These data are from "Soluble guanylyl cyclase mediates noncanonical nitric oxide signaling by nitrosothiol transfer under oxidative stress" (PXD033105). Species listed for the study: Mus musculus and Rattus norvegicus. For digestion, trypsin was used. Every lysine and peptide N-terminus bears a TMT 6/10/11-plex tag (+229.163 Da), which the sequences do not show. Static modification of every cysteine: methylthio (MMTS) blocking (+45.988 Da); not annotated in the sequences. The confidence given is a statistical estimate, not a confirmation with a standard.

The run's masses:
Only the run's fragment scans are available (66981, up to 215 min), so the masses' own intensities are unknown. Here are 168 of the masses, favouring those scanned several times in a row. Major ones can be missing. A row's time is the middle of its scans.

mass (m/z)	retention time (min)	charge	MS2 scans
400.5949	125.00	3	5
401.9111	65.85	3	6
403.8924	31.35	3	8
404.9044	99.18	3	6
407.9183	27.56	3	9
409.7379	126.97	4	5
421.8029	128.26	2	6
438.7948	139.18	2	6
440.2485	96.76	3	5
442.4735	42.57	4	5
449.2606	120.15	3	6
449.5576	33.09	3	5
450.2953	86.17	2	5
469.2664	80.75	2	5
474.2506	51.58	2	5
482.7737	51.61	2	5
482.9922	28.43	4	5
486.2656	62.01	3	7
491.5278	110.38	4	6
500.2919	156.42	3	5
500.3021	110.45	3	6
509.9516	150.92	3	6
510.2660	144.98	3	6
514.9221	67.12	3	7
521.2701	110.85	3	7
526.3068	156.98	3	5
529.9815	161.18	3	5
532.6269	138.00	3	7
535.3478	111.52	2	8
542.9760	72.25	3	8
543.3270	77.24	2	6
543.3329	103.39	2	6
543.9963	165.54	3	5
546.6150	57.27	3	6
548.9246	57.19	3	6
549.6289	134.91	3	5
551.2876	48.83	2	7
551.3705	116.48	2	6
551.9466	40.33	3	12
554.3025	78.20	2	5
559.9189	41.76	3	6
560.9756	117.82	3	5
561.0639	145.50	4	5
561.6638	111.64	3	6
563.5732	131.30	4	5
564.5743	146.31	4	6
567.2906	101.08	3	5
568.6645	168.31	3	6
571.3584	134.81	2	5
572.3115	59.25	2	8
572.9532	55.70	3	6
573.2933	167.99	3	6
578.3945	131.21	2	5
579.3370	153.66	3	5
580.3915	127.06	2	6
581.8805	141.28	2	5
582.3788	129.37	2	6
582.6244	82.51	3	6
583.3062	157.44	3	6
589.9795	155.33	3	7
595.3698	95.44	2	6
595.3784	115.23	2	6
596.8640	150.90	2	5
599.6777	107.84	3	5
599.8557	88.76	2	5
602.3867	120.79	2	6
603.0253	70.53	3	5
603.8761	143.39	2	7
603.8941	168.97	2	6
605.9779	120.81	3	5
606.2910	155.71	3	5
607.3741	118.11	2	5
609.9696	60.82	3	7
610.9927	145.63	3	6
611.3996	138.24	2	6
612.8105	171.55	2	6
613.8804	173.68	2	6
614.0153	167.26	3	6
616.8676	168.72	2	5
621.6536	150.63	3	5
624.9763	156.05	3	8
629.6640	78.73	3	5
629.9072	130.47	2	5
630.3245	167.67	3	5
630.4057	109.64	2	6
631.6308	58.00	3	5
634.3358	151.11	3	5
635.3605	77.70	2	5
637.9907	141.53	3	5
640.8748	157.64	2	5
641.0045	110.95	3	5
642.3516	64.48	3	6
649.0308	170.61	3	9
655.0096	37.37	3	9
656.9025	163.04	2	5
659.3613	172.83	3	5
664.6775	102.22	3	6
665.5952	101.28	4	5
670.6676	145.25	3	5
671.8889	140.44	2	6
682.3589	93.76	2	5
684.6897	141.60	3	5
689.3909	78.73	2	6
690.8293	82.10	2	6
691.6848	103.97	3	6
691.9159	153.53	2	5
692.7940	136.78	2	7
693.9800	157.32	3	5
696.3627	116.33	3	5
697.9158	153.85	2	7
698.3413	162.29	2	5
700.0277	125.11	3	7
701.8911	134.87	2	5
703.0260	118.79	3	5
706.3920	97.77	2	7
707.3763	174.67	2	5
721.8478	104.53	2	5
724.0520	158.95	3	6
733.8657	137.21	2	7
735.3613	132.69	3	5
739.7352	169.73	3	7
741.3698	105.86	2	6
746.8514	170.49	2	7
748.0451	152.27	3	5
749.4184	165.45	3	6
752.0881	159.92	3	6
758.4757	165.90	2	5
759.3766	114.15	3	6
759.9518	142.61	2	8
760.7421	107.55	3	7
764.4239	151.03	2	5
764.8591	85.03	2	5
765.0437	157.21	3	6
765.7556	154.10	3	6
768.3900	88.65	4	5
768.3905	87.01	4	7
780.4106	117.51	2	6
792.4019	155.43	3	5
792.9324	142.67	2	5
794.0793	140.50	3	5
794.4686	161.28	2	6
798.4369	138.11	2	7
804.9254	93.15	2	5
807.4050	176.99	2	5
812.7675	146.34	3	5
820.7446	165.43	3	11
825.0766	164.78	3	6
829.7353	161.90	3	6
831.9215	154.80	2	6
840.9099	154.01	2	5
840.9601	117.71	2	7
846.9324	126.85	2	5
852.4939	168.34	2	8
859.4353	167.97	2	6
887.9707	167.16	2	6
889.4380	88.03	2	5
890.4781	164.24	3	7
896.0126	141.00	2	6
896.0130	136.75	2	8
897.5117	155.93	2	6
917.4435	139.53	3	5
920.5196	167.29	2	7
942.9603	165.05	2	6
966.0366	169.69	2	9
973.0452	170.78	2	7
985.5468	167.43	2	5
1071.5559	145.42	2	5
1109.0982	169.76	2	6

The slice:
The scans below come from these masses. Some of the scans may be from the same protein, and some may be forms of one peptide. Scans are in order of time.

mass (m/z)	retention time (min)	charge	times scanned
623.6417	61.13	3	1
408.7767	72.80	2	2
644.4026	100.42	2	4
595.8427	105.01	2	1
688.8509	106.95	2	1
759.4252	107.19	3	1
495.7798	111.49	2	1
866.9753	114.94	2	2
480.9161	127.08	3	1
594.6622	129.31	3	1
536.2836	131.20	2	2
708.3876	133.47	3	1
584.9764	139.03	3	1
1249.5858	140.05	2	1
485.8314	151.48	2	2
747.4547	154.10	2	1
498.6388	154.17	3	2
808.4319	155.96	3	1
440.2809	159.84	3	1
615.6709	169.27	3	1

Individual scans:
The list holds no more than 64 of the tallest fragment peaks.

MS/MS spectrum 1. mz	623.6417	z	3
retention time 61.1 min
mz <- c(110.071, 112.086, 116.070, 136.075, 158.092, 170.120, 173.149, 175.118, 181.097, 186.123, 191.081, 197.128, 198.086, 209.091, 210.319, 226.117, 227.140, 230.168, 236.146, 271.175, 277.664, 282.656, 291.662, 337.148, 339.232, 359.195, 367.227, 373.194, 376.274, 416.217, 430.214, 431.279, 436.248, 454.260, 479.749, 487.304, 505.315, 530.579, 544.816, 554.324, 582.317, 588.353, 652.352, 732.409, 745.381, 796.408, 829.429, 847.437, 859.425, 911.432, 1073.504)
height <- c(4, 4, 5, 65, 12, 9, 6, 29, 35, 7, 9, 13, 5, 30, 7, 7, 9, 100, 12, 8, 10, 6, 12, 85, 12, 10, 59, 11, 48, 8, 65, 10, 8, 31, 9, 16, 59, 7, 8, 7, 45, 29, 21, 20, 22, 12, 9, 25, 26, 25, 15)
Peak identities:
m/z 376.274: y1
m/z 505.315: y2
m/z 652.352: y3
m/z 796.408: y5
m/z 911.432: y6
m/z 367.227: b1
m/z 454.260: b2
m/z 582.317: b3
m/z 291.662: b3 2+
m/z 745.381: b4
m/z 373.194: b4 2+
m/z 859.425: b5
m/z 430.214: b5 2+
m/z 479.749: b6 2+
m/z 487.304: y2-H2O
m/z 588.353: y3-CH4SO
m/z 732.409: y5-CH4SO
m/z 847.437: y6-CH4SO
m/z 436.248: b2-H2O
m/z 282.656: b3-H2O 2+
m/z 339.232: a1
m/z 554.324: a3
m/z 110.071: Imm-H
m/z 136.075: Imm-Y
m/z 230.168: cleaved tag
Call: HSQYNVDGSM(+15.99)EK [99%]
From: Serine/threonine-protein phosphatase PGAM5, mitochondrial (Pgam5, Q562B5, Rattus norvegicus)

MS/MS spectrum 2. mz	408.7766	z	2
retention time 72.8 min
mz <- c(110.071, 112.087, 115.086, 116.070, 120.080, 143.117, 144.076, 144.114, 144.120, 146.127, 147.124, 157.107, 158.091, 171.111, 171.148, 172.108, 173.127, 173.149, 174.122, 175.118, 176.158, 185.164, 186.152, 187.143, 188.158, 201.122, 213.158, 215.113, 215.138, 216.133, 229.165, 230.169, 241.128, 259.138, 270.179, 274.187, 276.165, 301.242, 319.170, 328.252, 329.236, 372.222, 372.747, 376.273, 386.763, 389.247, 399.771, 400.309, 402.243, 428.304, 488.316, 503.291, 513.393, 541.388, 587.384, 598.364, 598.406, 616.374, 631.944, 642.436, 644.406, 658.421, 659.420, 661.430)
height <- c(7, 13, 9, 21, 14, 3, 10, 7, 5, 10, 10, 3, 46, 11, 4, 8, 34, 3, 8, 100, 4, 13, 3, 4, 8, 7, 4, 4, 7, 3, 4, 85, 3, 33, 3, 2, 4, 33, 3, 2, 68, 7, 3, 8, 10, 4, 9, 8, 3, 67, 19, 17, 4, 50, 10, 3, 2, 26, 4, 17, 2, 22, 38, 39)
Peak identities: no ion series assigned
Call: no confident match

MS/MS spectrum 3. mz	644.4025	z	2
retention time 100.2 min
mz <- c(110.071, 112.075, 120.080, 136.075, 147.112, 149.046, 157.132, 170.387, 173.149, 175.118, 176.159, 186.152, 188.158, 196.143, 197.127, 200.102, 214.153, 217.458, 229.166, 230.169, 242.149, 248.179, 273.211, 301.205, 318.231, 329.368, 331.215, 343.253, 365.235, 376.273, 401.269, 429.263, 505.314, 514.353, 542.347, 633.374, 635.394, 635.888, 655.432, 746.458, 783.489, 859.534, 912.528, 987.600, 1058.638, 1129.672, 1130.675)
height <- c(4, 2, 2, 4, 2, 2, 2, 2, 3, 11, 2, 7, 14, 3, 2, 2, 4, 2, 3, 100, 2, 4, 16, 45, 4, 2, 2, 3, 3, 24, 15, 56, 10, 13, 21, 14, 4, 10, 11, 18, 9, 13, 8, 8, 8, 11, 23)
Peak identities:
m/z 376.273: y1
m/z 505.314: y2
m/z 633.374: y3
m/z 746.458: y4
m/z 859.534: y5
m/z 987.600: y6
m/z 301.205: b1
m/z 429.263: b2
m/z 542.347: b3
m/z 655.432: b4
m/z 783.489: b5
m/z 912.528: b6
m/z 273.211: a1
m/z 401.269: a2
m/z 514.353: a3
m/z 635.394: parent-H2O 2+
m/z 635.888: parent-NH3 2+
m/z 214.153: int QI-CO
m/z 242.149: int QI
m/z 230.169: cleaved tag
Call: AQIIQEK [45%]; or AQLIQEK [45%]; or AQLLQEK [10%]
From: Coiled-coil domain-containing protein 127 (Ccdc127, Q6PEB9, Rattus norvegicus) (or a close relative)

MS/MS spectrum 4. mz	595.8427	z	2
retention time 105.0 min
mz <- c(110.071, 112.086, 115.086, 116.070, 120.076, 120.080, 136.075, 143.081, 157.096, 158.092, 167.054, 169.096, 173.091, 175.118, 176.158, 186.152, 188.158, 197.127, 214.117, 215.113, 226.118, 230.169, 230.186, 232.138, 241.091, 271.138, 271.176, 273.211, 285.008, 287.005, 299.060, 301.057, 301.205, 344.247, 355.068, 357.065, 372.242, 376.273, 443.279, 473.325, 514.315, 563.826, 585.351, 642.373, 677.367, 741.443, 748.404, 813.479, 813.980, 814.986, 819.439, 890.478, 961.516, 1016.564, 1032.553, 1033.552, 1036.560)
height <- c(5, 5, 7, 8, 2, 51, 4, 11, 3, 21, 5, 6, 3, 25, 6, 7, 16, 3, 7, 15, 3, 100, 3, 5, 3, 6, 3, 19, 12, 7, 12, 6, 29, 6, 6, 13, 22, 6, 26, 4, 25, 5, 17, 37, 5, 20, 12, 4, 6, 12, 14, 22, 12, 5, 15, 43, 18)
Peak identities:
m/z 175.118: y1
m/z 232.138: y2
m/z 677.367: y7
m/z 748.404: y8
m/z 819.439: y9
m/z 890.478: y10
m/z 301.205: b1
m/z 372.242: b2
m/z 443.279: b3
m/z 514.315: b4
m/z 585.351: b5
m/z 642.373: b6
m/z 741.443: b7
m/z 1016.564: b10
m/z 158.092: y1-NH3
m/z 215.113: y2-NH3
m/z 273.211: a1
m/z 344.247: a2
m/z 115.086: int AA-CO
m/z 143.081: int AA
m/z 157.096: int GV
m/z 214.117: int AAA
m/z 271.138: int AAAG
m/z 112.086: Imm-R-NH3
m/z 120.080: Imm-F
m/z 230.169: cleaved tag
Call: AAAAAGVFAGR [99%]
From: Solute carrier family 15 member 4 (Slc15a4, O09014, Rattus norvegicus)

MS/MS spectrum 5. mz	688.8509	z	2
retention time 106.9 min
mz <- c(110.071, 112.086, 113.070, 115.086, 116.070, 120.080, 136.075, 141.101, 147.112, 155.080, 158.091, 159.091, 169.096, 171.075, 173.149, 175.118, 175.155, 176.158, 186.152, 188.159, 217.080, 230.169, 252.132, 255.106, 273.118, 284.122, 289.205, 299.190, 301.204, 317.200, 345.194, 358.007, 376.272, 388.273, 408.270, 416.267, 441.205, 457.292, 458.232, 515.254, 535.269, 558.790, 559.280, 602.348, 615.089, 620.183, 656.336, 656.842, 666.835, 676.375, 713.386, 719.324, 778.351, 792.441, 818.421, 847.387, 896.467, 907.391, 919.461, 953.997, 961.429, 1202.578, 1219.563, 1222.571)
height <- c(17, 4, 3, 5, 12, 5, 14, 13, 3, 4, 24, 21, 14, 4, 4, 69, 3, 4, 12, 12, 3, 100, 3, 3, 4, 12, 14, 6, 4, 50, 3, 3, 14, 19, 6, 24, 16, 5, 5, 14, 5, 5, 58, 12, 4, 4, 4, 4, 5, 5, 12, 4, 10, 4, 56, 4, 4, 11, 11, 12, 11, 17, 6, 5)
Peak identities:
m/z 175.118: y1
m/z 458.232: y4
m/z 559.280: y5
m/z 961.429: y8
m/z 317.200: b1
m/z 416.267: b2
m/z 602.348: b3
m/z 818.421: b5
m/z 919.461: b6
m/z 1202.578: b9
m/z 158.091: y1-NH3
m/z 273.118: y2-NH3
m/z 441.205: y4-NH3
m/z 289.205: a1
m/z 388.273: a2
m/z 141.101: int PA-CO
m/z 169.096: int PA
m/z 217.080: int TD
m/z 284.122: int PAD
m/z 112.086: Imm-R-NH3
m/z 159.091: Imm-W
m/z 230.169: cleaved tag
Call: SVWTDTPADR [99%]
From: GPALPP motifs-containing protein 1 (Gpalpp1, Q4V893, Rattus norvegicus)

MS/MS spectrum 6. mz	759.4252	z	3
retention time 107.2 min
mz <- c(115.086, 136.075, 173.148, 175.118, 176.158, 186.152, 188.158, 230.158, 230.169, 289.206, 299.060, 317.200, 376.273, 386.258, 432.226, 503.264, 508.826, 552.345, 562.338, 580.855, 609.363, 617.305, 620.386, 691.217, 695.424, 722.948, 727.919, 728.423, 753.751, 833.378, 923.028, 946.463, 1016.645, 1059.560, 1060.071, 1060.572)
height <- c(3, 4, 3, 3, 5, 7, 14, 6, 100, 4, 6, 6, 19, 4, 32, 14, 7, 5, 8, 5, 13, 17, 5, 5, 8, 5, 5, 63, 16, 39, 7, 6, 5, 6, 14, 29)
Peak identities:
m/z 376.273: y1
m/z 562.338: y3
m/z 1016.645: y5
m/z 508.826: y5 2+
m/z 552.345: y6 2+
m/z 580.855: y7 2+
m/z 609.363: y8 2+
m/z 923.028: y14 2+
m/z 317.200: b1
m/z 432.226: b2
m/z 503.264: b3
m/z 617.305: b4
m/z 833.378: b6
m/z 946.463: b7
m/z 289.206: a1
m/z 753.751: parent-NH3 3+
m/z 230.169: cleaved tag
Call: SDANTDLIGGSPKGEK [99%]
From: Monocarboxylate transporter 1 (Slc16a1, P53987, Rattus norvegicus)

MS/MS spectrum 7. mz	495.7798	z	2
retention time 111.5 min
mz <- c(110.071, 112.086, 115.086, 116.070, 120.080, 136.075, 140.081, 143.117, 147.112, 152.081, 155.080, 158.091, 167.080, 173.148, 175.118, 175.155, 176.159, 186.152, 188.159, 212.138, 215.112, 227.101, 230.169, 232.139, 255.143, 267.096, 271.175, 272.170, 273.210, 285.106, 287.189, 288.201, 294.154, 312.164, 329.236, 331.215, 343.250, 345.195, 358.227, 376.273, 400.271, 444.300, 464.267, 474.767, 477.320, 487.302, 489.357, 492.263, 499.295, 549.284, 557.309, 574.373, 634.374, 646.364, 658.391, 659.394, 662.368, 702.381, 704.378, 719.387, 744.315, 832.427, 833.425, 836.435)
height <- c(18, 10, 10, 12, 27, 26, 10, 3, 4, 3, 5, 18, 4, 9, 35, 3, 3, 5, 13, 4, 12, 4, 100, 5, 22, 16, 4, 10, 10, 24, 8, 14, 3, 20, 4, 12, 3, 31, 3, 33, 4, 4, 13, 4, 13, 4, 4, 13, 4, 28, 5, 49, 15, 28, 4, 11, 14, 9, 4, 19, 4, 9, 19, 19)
Peak identities:
m/z 175.118: y1
m/z 272.170: y2
m/z 499.295: y5
m/z 646.364: y6
m/z 345.195: b1
m/z 492.263: b2
m/z 549.284: b3
m/z 662.368: b4
m/z 719.387: b5
m/z 158.091: y1-NH3
m/z 255.143: y2-NH3
m/z 312.164: y3-NH3
m/z 464.267: a2
m/z 634.374: a4
m/z 112.086: Imm-R-NH3
m/z 120.080: Imm-F
m/z 230.169: cleaved tag
Call: DFGLGPR [99%]
From: GPALPP motifs-containing protein 1 (Gpalpp1, Q4V893, Rattus norvegicus)

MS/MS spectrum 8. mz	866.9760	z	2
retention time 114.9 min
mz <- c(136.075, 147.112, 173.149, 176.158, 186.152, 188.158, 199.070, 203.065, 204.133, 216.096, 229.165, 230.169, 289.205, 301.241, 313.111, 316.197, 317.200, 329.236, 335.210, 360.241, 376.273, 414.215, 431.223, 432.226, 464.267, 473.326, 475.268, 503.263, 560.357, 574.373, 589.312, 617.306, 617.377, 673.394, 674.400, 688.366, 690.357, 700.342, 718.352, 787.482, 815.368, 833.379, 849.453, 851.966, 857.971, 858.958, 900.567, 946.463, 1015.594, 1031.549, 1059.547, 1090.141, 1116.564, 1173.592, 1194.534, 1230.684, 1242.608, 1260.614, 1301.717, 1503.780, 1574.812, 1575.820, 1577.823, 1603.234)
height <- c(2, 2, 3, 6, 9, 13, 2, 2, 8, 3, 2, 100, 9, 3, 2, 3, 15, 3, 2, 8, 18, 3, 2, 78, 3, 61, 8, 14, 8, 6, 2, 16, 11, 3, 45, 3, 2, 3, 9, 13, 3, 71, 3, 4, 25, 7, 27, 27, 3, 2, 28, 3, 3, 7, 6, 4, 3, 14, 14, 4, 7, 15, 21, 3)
Relative to scan 6, this peptide measures about 543.32 Da lighter. The peaks in common include scan 6's b1, b2, b3, b4, b6, b7 and y1. Shifted by that mass: that scan's y5 to 473.326 (y2 here).
Peak identities:
m/z 376.273: y1
m/z 473.326: y2
m/z 560.357: y3
m/z 617.377: y4
m/z 674.400: y5
m/z 787.482: y6
m/z 900.567: y7
m/z 1015.594: y8
m/z 1230.684: y10
m/z 1301.717: y11
m/z 317.200: b1
m/z 432.226: b2
m/z 503.263: b3
m/z 617.306: b4
m/z 718.352: b5
m/z 833.379: b6
m/z 946.463: b7
m/z 1059.547: b8
m/z 1116.564: b9
m/z 1173.592: b10
m/z 1260.614: b11
m/z 414.215: b2-H2O
m/z 700.342: b5-H2O
m/z 815.368: b6-H2O
m/z 1242.608: b11-H2O
m/z 289.205: a1
m/z 475.268: a3
m/z 589.312: a4
m/z 690.357: a5
m/z 1031.549: a8
m/z 857.971: parent-H2O 2+
m/z 216.096: int NT
m/z 230.169: cleaved tag
Call: SDANTDLIGGSPK [99%]
From: Monocarboxylate transporter 1 (Slc16a1, P53987, Rattus norvegicus)

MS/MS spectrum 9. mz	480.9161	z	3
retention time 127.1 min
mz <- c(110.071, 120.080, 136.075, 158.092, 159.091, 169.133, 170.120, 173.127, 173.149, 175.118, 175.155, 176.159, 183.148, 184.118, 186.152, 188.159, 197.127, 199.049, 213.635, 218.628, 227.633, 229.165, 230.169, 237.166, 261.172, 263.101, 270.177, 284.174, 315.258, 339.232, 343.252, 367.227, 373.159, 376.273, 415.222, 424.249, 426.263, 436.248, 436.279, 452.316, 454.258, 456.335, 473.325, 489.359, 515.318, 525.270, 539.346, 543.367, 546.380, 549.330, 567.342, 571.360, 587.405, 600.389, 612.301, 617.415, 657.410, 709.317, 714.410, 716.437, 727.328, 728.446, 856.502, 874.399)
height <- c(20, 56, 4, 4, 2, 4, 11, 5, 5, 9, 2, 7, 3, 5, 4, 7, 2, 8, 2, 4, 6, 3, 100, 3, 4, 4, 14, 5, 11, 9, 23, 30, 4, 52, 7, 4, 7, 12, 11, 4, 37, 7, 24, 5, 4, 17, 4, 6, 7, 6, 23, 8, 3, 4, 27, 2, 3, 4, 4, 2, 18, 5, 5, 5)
Peak identities:
m/z 376.273: y1
m/z 525.270: y2
m/z 612.301: y3
m/z 727.328: y4
m/z 874.399: y5
m/z 367.227: b1
m/z 184.118: b1 2+
m/z 454.258: b2
m/z 227.633: b2 2+
m/z 567.342: b3
m/z 284.174: b3 2+
m/z 714.410: b4
m/z 415.222: b5 2+
m/z 709.317: y4-H2O
m/z 436.248: b2-H2O
m/z 218.628: b2-H2O 2+
m/z 549.330: b3-H2O
m/z 339.232: a1
m/z 426.263: a2
m/z 539.346: a3
m/z 263.101: int FD
m/z 110.071: Imm-H
m/z 120.080: Imm-F
m/z 230.169: cleaved tag
Call: HSLFDSCK [99%]
From: Solute carrier family 15 member 4 (Slc15a4, O09014, Rattus norvegicus)
Probable co-eluting peptide: IISGQQLPK (3+), giving b2 456.335, y2 473.325, b3 543.367, b4 600.389, b5 728.446, b6 856.502

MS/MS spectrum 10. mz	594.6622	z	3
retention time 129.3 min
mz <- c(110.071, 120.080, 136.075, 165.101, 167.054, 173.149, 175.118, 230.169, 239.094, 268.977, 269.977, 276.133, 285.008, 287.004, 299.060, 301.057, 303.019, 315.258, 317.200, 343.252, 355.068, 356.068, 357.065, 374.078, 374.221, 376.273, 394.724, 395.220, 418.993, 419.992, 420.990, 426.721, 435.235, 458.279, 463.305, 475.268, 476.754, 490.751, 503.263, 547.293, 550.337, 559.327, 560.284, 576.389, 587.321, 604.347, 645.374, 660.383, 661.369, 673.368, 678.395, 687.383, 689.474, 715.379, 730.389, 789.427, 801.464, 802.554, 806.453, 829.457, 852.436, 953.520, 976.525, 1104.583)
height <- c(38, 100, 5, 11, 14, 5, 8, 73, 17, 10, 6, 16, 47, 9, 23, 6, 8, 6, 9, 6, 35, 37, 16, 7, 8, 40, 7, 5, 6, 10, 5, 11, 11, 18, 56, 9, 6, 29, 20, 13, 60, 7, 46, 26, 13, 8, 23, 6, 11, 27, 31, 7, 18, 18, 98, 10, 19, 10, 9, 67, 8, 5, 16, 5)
Peak identities:
m/z 376.273: y1
m/z 463.305: y2
m/z 550.337: y3
m/z 678.395: y4
m/z 806.453: y5
m/z 953.520: y6
m/z 317.200: b1
m/z 374.221: b2
m/z 503.263: b3
m/z 560.284: b4
m/z 673.368: b5
m/z 730.389: b6
m/z 829.457: b7
m/z 976.525: b8
m/z 1104.583: b9
m/z 660.383: y4-H2O
m/z 661.369: y4-NH3
m/z 789.427: y5-NH3
m/z 394.724: y5-H2O 2+
m/z 395.220: y5-NH3 2+
m/z 475.268: a3
m/z 645.374: a5
m/z 801.464: a7
m/z 276.133: int FQ
m/z 120.080: Imm-F
m/z 230.169: cleaved tag
Call: SGEGLGVFQQSSK [99%]
From: Solute carrier family 15 member 4 (Slc15a4, O09014, Rattus norvegicus)

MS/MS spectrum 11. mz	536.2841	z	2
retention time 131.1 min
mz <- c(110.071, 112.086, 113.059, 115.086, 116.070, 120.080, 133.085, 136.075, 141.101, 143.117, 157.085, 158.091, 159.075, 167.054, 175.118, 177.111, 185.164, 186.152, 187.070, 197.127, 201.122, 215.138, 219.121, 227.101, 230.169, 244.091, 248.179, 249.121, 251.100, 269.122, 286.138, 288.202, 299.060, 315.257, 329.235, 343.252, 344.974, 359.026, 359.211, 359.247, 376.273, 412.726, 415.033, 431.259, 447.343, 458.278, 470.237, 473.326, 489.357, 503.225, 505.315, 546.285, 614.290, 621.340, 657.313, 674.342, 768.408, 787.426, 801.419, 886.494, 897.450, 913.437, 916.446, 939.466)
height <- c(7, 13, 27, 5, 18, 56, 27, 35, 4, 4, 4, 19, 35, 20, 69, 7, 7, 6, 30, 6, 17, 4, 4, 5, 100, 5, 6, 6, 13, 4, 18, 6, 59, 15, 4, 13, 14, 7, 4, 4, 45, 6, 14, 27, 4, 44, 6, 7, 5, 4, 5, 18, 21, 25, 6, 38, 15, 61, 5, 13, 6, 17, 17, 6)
Peak identities: no ion series assigned
Call: no confident match

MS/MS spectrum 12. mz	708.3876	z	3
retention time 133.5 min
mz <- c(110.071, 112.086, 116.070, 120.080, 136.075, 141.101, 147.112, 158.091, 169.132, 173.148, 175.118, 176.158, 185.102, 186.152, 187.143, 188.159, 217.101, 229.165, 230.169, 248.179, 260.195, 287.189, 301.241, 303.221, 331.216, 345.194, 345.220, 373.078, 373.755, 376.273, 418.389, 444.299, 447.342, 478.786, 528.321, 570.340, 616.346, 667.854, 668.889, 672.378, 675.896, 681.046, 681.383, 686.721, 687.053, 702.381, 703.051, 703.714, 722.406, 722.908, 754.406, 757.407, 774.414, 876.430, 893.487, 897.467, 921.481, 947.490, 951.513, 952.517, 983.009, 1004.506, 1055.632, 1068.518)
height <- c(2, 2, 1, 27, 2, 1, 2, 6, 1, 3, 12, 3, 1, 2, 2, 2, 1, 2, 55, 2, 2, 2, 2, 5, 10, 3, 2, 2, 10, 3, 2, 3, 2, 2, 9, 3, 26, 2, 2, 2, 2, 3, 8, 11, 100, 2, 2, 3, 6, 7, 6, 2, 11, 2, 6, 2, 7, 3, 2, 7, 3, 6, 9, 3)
Peak identities:
m/z 175.118: y1
m/z 373.755: y4 2+
m/z 1055.632: y7
m/z 528.321: y7 2+
m/z 754.406: y11 2+
m/z 331.216: b1
m/z 444.299: b2
m/z 616.346: b4
m/z 774.414: b6
m/z 921.481: b7
m/z 1068.518: b8
m/z 158.091: y1-NH3
m/z 722.406: y11-CH4SO 2+
m/z 303.221: a1
m/z 893.487: a7
m/z 687.053: parent-CH4SO 3+
m/z 702.381: parent-H2O 3+
m/z 570.340: int PDK
m/z 112.086: Imm-R-NH3
m/z 120.080: Imm-F
m/z 230.169: cleaved tag
m/z 722.908: y11-CH4SO 2+ 13C
Call: TLGDTGFM(+15.99)PPDKITR [99%]
From: Serine/threonine-protein phosphatase PGAM5, mitochondrial (Pgam5, Q562B5, Rattus norvegicus)

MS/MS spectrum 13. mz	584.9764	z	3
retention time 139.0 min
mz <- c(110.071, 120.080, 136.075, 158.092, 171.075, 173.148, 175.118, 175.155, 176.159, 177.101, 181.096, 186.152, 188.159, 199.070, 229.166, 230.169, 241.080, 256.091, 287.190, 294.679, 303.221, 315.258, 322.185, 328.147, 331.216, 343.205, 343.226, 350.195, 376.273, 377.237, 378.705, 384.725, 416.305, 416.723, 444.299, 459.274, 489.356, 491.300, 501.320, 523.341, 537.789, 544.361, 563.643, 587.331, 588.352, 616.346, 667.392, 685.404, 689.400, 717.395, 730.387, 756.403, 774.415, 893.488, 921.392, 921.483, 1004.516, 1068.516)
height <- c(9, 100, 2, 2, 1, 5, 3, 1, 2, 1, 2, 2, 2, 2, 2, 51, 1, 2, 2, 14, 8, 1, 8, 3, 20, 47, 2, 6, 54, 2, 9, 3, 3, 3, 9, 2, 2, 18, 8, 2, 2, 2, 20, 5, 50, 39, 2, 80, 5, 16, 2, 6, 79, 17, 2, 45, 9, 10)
Against scan 12, the neutral mass is about 370.23 Da lighter. The peaks in common include that scan's b1, b2, b4, b6, b7 and b8. Shifted by that mass, divided by the ion's charge: that scan's y7 to 685.404 (y4 here), y7 2+ to 343.205 (y4 2+ here).
Peak identities:
m/z 376.273: y1
m/z 491.300: y2
m/z 588.352: y3
m/z 294.679: y3 2+
m/z 685.404: y4
m/z 343.205: y4 2+
m/z 416.723: y5 2+
m/z 331.216: b1
m/z 444.299: b2
m/z 501.320: b3
m/z 616.346: b4
m/z 717.395: b5
m/z 774.415: b6
m/z 921.483: b7
m/z 1068.516: b8
m/z 667.392: y4-H2O
m/z 384.725: y5-CH4SO 2+
m/z 756.403: b6-H2O
m/z 1004.516: b8-CH4SO
m/z 303.221: a1
m/z 416.305: a2
m/z 689.400: a5
m/z 893.488: a7
m/z 563.643: parent-CH4SO 3+
m/z 120.080: Imm-F
m/z 230.169: cleaved tag
Call: TLGDTGFM(+15.99)PPDK [99%]
From: Serine/threonine-protein phosphatase PGAM5, mitochondrial (Pgam5, Q562B5, Rattus norvegicus)

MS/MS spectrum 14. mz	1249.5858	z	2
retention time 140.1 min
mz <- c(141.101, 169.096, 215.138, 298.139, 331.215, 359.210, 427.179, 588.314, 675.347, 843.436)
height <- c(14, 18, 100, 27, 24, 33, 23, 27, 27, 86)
Peak identities:
m/z 215.138: y2
m/z 359.210: b1
m/z 588.314: b3
m/z 675.347: b4
m/z 843.436: b6
m/z 331.215: a1
m/z 141.101: int PA-CO
m/z 169.096: int PA
m/z 298.139: int PAE
m/z 427.179: int PAEE
Call: ETQSPAPLQNSSGDPAEEESPV [60%]
From: Monocarboxylate transporter 1 (Slc16a1, P53987, Rattus norvegicus), if the peptide is right

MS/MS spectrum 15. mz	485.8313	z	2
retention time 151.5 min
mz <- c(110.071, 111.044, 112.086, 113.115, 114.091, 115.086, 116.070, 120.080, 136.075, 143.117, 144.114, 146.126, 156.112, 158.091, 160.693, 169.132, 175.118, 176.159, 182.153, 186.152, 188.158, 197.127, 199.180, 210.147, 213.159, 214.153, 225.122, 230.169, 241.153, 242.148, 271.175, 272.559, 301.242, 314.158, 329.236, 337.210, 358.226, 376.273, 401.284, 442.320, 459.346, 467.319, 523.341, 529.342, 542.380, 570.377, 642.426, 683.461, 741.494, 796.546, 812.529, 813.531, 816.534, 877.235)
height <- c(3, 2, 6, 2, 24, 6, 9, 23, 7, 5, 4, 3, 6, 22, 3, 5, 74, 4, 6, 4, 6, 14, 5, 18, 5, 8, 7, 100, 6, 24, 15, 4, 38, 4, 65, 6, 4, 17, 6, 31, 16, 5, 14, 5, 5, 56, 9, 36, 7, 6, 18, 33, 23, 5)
Peak identities:
m/z 175.118: y1
m/z 401.284: y3
m/z 529.342: y5
m/z 642.426: y6
m/z 329.236: b1
m/z 442.320: b2
m/z 570.377: b4
m/z 683.461: b5
m/z 796.546: b6
m/z 158.091: y1-NH3
m/z 271.175: y2-NH3
m/z 301.242: a1
m/z 542.380: a4
m/z 242.148: int LAG
m/z 112.086: Imm-R-NH3
m/z 230.169: cleaved tag
Call: VLAGLIR [65%]
From: Rotatin (Rttn, Q8R4Y8, Mus musculus), if the peptide is right

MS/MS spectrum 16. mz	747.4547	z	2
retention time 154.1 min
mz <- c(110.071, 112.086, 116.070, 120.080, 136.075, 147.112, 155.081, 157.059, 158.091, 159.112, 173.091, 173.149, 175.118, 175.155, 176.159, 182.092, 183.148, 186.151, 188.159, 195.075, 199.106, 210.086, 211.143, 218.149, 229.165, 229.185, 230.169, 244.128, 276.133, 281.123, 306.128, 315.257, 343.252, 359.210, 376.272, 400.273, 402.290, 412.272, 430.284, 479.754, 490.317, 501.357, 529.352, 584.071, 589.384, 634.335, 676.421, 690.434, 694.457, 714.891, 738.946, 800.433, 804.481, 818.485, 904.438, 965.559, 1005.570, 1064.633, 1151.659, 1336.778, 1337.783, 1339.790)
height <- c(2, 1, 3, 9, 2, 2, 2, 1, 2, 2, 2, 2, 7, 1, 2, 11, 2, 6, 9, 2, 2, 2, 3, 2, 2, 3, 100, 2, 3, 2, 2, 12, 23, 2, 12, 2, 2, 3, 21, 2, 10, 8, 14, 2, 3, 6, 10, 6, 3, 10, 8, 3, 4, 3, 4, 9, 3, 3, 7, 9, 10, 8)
Peak identities:
m/z 376.272: y1
m/z 490.317: y2
m/z 589.384: y3
m/z 690.434: y4
m/z 818.485: y5
m/z 965.559: y6
m/z 1064.633: y7
m/z 1151.659: y8
m/z 343.252: b1
m/z 430.284: b2
m/z 529.352: b3
m/z 676.421: b4
m/z 804.481: b5
m/z 412.272: b2-H2O
m/z 315.257: a1
m/z 402.290: a2
m/z 501.357: a3
m/z 738.946: parent-NH3 2+
m/z 276.133: int FQ
m/z 120.080: Imm-F
m/z 230.169: cleaved tag
Call: LSVFQTVNK [99%]
From: Monocarboxylate transporter 1 (Slc16a1, P53987, Rattus norvegicus)

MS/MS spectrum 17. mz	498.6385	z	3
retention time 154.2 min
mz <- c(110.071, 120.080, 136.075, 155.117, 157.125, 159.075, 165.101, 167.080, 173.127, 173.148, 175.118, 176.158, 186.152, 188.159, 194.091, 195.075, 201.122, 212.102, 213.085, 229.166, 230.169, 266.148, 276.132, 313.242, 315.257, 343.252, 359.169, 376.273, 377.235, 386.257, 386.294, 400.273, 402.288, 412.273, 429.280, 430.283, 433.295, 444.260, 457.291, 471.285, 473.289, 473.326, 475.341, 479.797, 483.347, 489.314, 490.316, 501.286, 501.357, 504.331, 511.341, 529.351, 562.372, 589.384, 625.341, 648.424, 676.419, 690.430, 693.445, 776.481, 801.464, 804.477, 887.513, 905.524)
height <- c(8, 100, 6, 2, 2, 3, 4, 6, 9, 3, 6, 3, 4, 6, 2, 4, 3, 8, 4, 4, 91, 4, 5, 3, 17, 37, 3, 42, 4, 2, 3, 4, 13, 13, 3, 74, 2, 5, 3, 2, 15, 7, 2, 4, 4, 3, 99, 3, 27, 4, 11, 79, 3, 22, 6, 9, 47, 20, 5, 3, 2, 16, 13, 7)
Same neutral mass as scan 16, in a different charge state and at about the same time. The peaks in common include scan 16's b2, b3, b4, b5, y1, y2, y3 and y4.
Peak identities:
m/z 376.273: y1
m/z 490.316: y2
m/z 589.384: y3
m/z 690.430: y4
m/z 343.252: b1
m/z 430.283: b2
m/z 529.351: b3
m/z 676.419: b4
m/z 804.477: b5
m/z 905.524: b6
m/z 473.289: y2-NH3
m/z 801.464: y5-NH3
m/z 412.273: b2-H2O
m/z 511.341: b3-H2O
m/z 887.513: b6-H2O
m/z 315.257: a1
m/z 402.288: a2
m/z 501.357: a3
m/z 648.424: a4
m/z 776.481: a5
m/z 173.127: int TV-CO
m/z 201.122: int TV
m/z 276.132: int FQ
m/z 120.080: Imm-F
m/z 230.169: cleaved tag
Call: LSVFQTVNK [99%]
From: Monocarboxylate transporter 1 (Slc16a1, P53987, Rattus norvegicus)

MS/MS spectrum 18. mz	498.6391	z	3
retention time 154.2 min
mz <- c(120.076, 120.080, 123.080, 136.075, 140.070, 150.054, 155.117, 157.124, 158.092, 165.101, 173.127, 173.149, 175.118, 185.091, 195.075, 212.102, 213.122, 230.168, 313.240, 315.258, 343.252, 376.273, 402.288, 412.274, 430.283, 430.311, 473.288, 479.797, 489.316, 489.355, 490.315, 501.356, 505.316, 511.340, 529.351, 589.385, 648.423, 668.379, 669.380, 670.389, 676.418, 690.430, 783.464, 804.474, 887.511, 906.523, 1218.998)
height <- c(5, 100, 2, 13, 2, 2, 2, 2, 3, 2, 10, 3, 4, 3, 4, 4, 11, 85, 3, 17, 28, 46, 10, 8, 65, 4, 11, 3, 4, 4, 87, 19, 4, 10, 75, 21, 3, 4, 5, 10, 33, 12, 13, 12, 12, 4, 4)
Same neutral mass as scan 16, in a different charge state and at about the same time. Recurring here: that scan's b2, b3, b4, b5, y1, y2, y3 and y4.
Peak identities:
m/z 376.273: y1
m/z 490.315: y2
m/z 589.385: y3
m/z 690.430: y4
m/z 343.252: b1
m/z 430.283: b2
m/z 529.351: b3
m/z 676.418: b4
m/z 804.474: b5
m/z 473.288: y2-NH3
m/z 412.274: b2-H2O
m/z 511.340: b3-H2O
m/z 887.511: b6-H2O
m/z 315.258: a1
m/z 402.288: a2
m/z 501.356: a3
m/z 648.423: a4
m/z 120.080: Imm-F
m/z 230.168: cleaved tag
Call: LSVFQTVNK [99%]
From: Monocarboxylate transporter 1 (Slc16a1, P53987, Rattus norvegicus)

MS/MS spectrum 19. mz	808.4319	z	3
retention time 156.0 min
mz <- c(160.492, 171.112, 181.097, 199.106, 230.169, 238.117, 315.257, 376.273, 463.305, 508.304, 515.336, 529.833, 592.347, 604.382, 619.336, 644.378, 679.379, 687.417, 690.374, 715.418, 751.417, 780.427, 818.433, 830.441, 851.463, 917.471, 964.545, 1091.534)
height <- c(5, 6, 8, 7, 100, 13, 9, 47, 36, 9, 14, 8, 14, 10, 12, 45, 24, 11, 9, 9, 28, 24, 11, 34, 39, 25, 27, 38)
Peak identities:
m/z 376.273: y1
m/z 463.305: y2
m/z 592.347: y3
m/z 679.379: y4
m/z 780.427: y5
m/z 851.463: y6
m/z 964.545: y7
m/z 515.336: b3
m/z 644.378: b4
m/z 715.418: b5
m/z 830.441: b6
m/z 917.471: b7
m/z 1091.534: b9
m/z 315.257: a1
m/z 687.417: a5
m/z 171.112: int GI
m/z 181.097: int PT-H2O
m/z 199.106: int PT
m/z 230.169: cleaved tag
Call: LTAEADSSSPTGILATSESK [99%]
From: Shootin-1 (Shtn1, A0MZ67, Rattus norvegicus)

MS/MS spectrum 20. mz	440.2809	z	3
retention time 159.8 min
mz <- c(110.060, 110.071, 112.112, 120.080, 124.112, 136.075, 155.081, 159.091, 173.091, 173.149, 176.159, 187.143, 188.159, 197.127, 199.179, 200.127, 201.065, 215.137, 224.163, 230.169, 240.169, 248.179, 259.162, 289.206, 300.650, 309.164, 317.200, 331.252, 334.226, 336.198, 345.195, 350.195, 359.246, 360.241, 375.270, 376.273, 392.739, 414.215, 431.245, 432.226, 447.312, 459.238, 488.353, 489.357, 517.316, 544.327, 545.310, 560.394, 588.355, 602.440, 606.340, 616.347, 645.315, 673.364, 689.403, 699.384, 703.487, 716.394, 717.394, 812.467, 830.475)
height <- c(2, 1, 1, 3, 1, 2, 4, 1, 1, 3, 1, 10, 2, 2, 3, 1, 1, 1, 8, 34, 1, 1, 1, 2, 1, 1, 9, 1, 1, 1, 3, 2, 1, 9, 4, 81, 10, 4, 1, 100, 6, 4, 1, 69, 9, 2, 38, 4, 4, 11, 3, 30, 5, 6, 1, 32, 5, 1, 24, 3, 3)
Peak identities:
m/z 376.273: y1
m/z 489.357: y2
m/z 602.440: y3
m/z 703.487: y4
m/z 317.200: b1
m/z 432.226: b2
m/z 545.310: b3
m/z 616.347: b4
m/z 717.394: b5
m/z 830.475: b6
m/z 359.246: y1-NH3
m/z 414.215: b2-H2O
m/z 699.384: b5-H2O
m/z 812.467: b6-H2O
m/z 289.206: a1
m/z 517.316: a3
m/z 588.355: a4
m/z 689.403: a5
m/z 155.081: int AT-H2O
m/z 173.091: int AT
m/z 187.143: int TL-CO
m/z 197.127: int TL-H2O
m/z 215.137: int TL
m/z 230.169: cleaved tag
Call: SDIATLLK [99%]
From: Ubiquitin carboxyl-terminal hydrolase 15 (Usp15, Q9R085, Rattus norvegicus)

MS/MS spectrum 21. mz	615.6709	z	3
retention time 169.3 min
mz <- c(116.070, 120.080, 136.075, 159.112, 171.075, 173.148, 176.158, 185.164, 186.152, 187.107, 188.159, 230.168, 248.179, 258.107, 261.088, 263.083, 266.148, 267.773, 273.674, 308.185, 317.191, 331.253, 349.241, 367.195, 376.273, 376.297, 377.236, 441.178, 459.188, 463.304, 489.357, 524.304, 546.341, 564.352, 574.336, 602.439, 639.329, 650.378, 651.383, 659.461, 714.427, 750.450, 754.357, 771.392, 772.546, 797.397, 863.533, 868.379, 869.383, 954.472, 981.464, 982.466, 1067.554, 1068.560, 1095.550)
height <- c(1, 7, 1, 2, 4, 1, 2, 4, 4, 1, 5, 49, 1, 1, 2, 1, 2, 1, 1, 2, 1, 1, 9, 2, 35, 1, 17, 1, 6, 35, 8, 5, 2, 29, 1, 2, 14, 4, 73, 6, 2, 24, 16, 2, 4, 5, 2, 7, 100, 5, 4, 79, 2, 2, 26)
Peak identities:
m/z 376.273: y1
m/z 463.304: y2
m/z 564.352: y3
m/z 651.383: y4
m/z 750.450: y5
m/z 863.533: y6
m/z 377.236: b1
m/z 524.304: b2
m/z 639.329: b3
m/z 754.357: b4
m/z 869.383: b5
m/z 982.466: b6
m/z 1095.550: b7
m/z 546.341: y3-H2O
m/z 273.674: y3-H2O 2+
m/z 317.191: y4-H2O 2+
m/z 349.241: a1
m/z 954.472: a6
m/z 1067.554: a7
m/z 159.112: int VS-CO
m/z 187.107: int VS
m/z 120.080: Imm-F
m/z 230.168: cleaved tag
m/z 1068.560: a7 13C
Call: FFDDDLLVSTSK [99%]
From: Retinal rod rhodopsin-sensitive cGMP 3',5'-cyclic phosphodiesterase subunit delta (Pde6d, O55057, Mus musculus)

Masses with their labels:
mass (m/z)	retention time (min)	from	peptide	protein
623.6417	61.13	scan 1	HSQYNVDGSM(+15.99)EK	Pgam5
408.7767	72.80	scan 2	unassigned	-
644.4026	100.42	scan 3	AQIIQEK (I or L uncertain)	Ccdc127 (or a close relative)
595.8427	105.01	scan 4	AAAAAGVFAGR	Slc15a4
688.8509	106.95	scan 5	SVWTDTPADR	Gpalpp1
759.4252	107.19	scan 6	SDANTDLIGGSPKGEK	Slc16a1
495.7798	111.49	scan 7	DFGLGPR	Gpalpp1
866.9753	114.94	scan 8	SDANTDLIGGSPK	Slc16a1
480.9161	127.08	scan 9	HSLFDSCK	Slc15a4
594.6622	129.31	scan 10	SGEGLGVFQQSSK	Slc15a4
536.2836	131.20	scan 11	unassigned	-
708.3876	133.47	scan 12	TLGDTGFM(+15.99)PPDKITR	Pgam5
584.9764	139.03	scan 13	TLGDTGFM(+15.99)PPDK	Pgam5
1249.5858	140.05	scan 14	ETQSPAPLQNSSGDPAEEESPV (uncertain)	Slc16a1, if the peptide is right
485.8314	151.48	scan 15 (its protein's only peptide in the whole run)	VLAGLIR (uncertain)	Rttn, if the peptide is right (rests on one peptide)
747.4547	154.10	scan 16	LSVFQTVNK	Slc16a1
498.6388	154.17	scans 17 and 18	LSVFQTVNK	Slc16a1
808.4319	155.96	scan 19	LTAEADSSSPTGILATSESK	Shtn1
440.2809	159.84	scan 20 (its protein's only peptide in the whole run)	SDIATLLK	Usp15 (rests on one peptide)
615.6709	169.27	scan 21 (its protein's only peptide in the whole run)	FFDDDLLVSTSK	Pde6d (rests on one peptide)

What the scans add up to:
- Scans 1, 12 and 13: 3 peptides of Serine/threonine-protein phosphatase PGAM5, mitochondrial (Pgam5, Q562B5, Rattus norvegicus). These scans cover residues 104-115 and 273-287 of its 288 residues.
- Scans 4, 9 and 10: 3 peptides of Solute carrier family 15 member 4 (Slc15a4, O09014, Rattus norvegicus). These scans cover residues 14-24 and 279-299 of its 572 residues.
- Scans 5 and 7: 2 peptides of GPALPP motifs-containing protein 1 (Gpalpp1, Q4V893, Rattus norvegicus). These scans cover residues 209-215 and 229-238 of its 348 residues.
- Scans 6, 8, 16, 17 and 18: 3 peptides of Monocarboxylate transporter 1 (Slc16a1, P53987, Rattus norvegicus). These scans cover residues 220-244 of its 494 residues. Scan 14 may belong here too.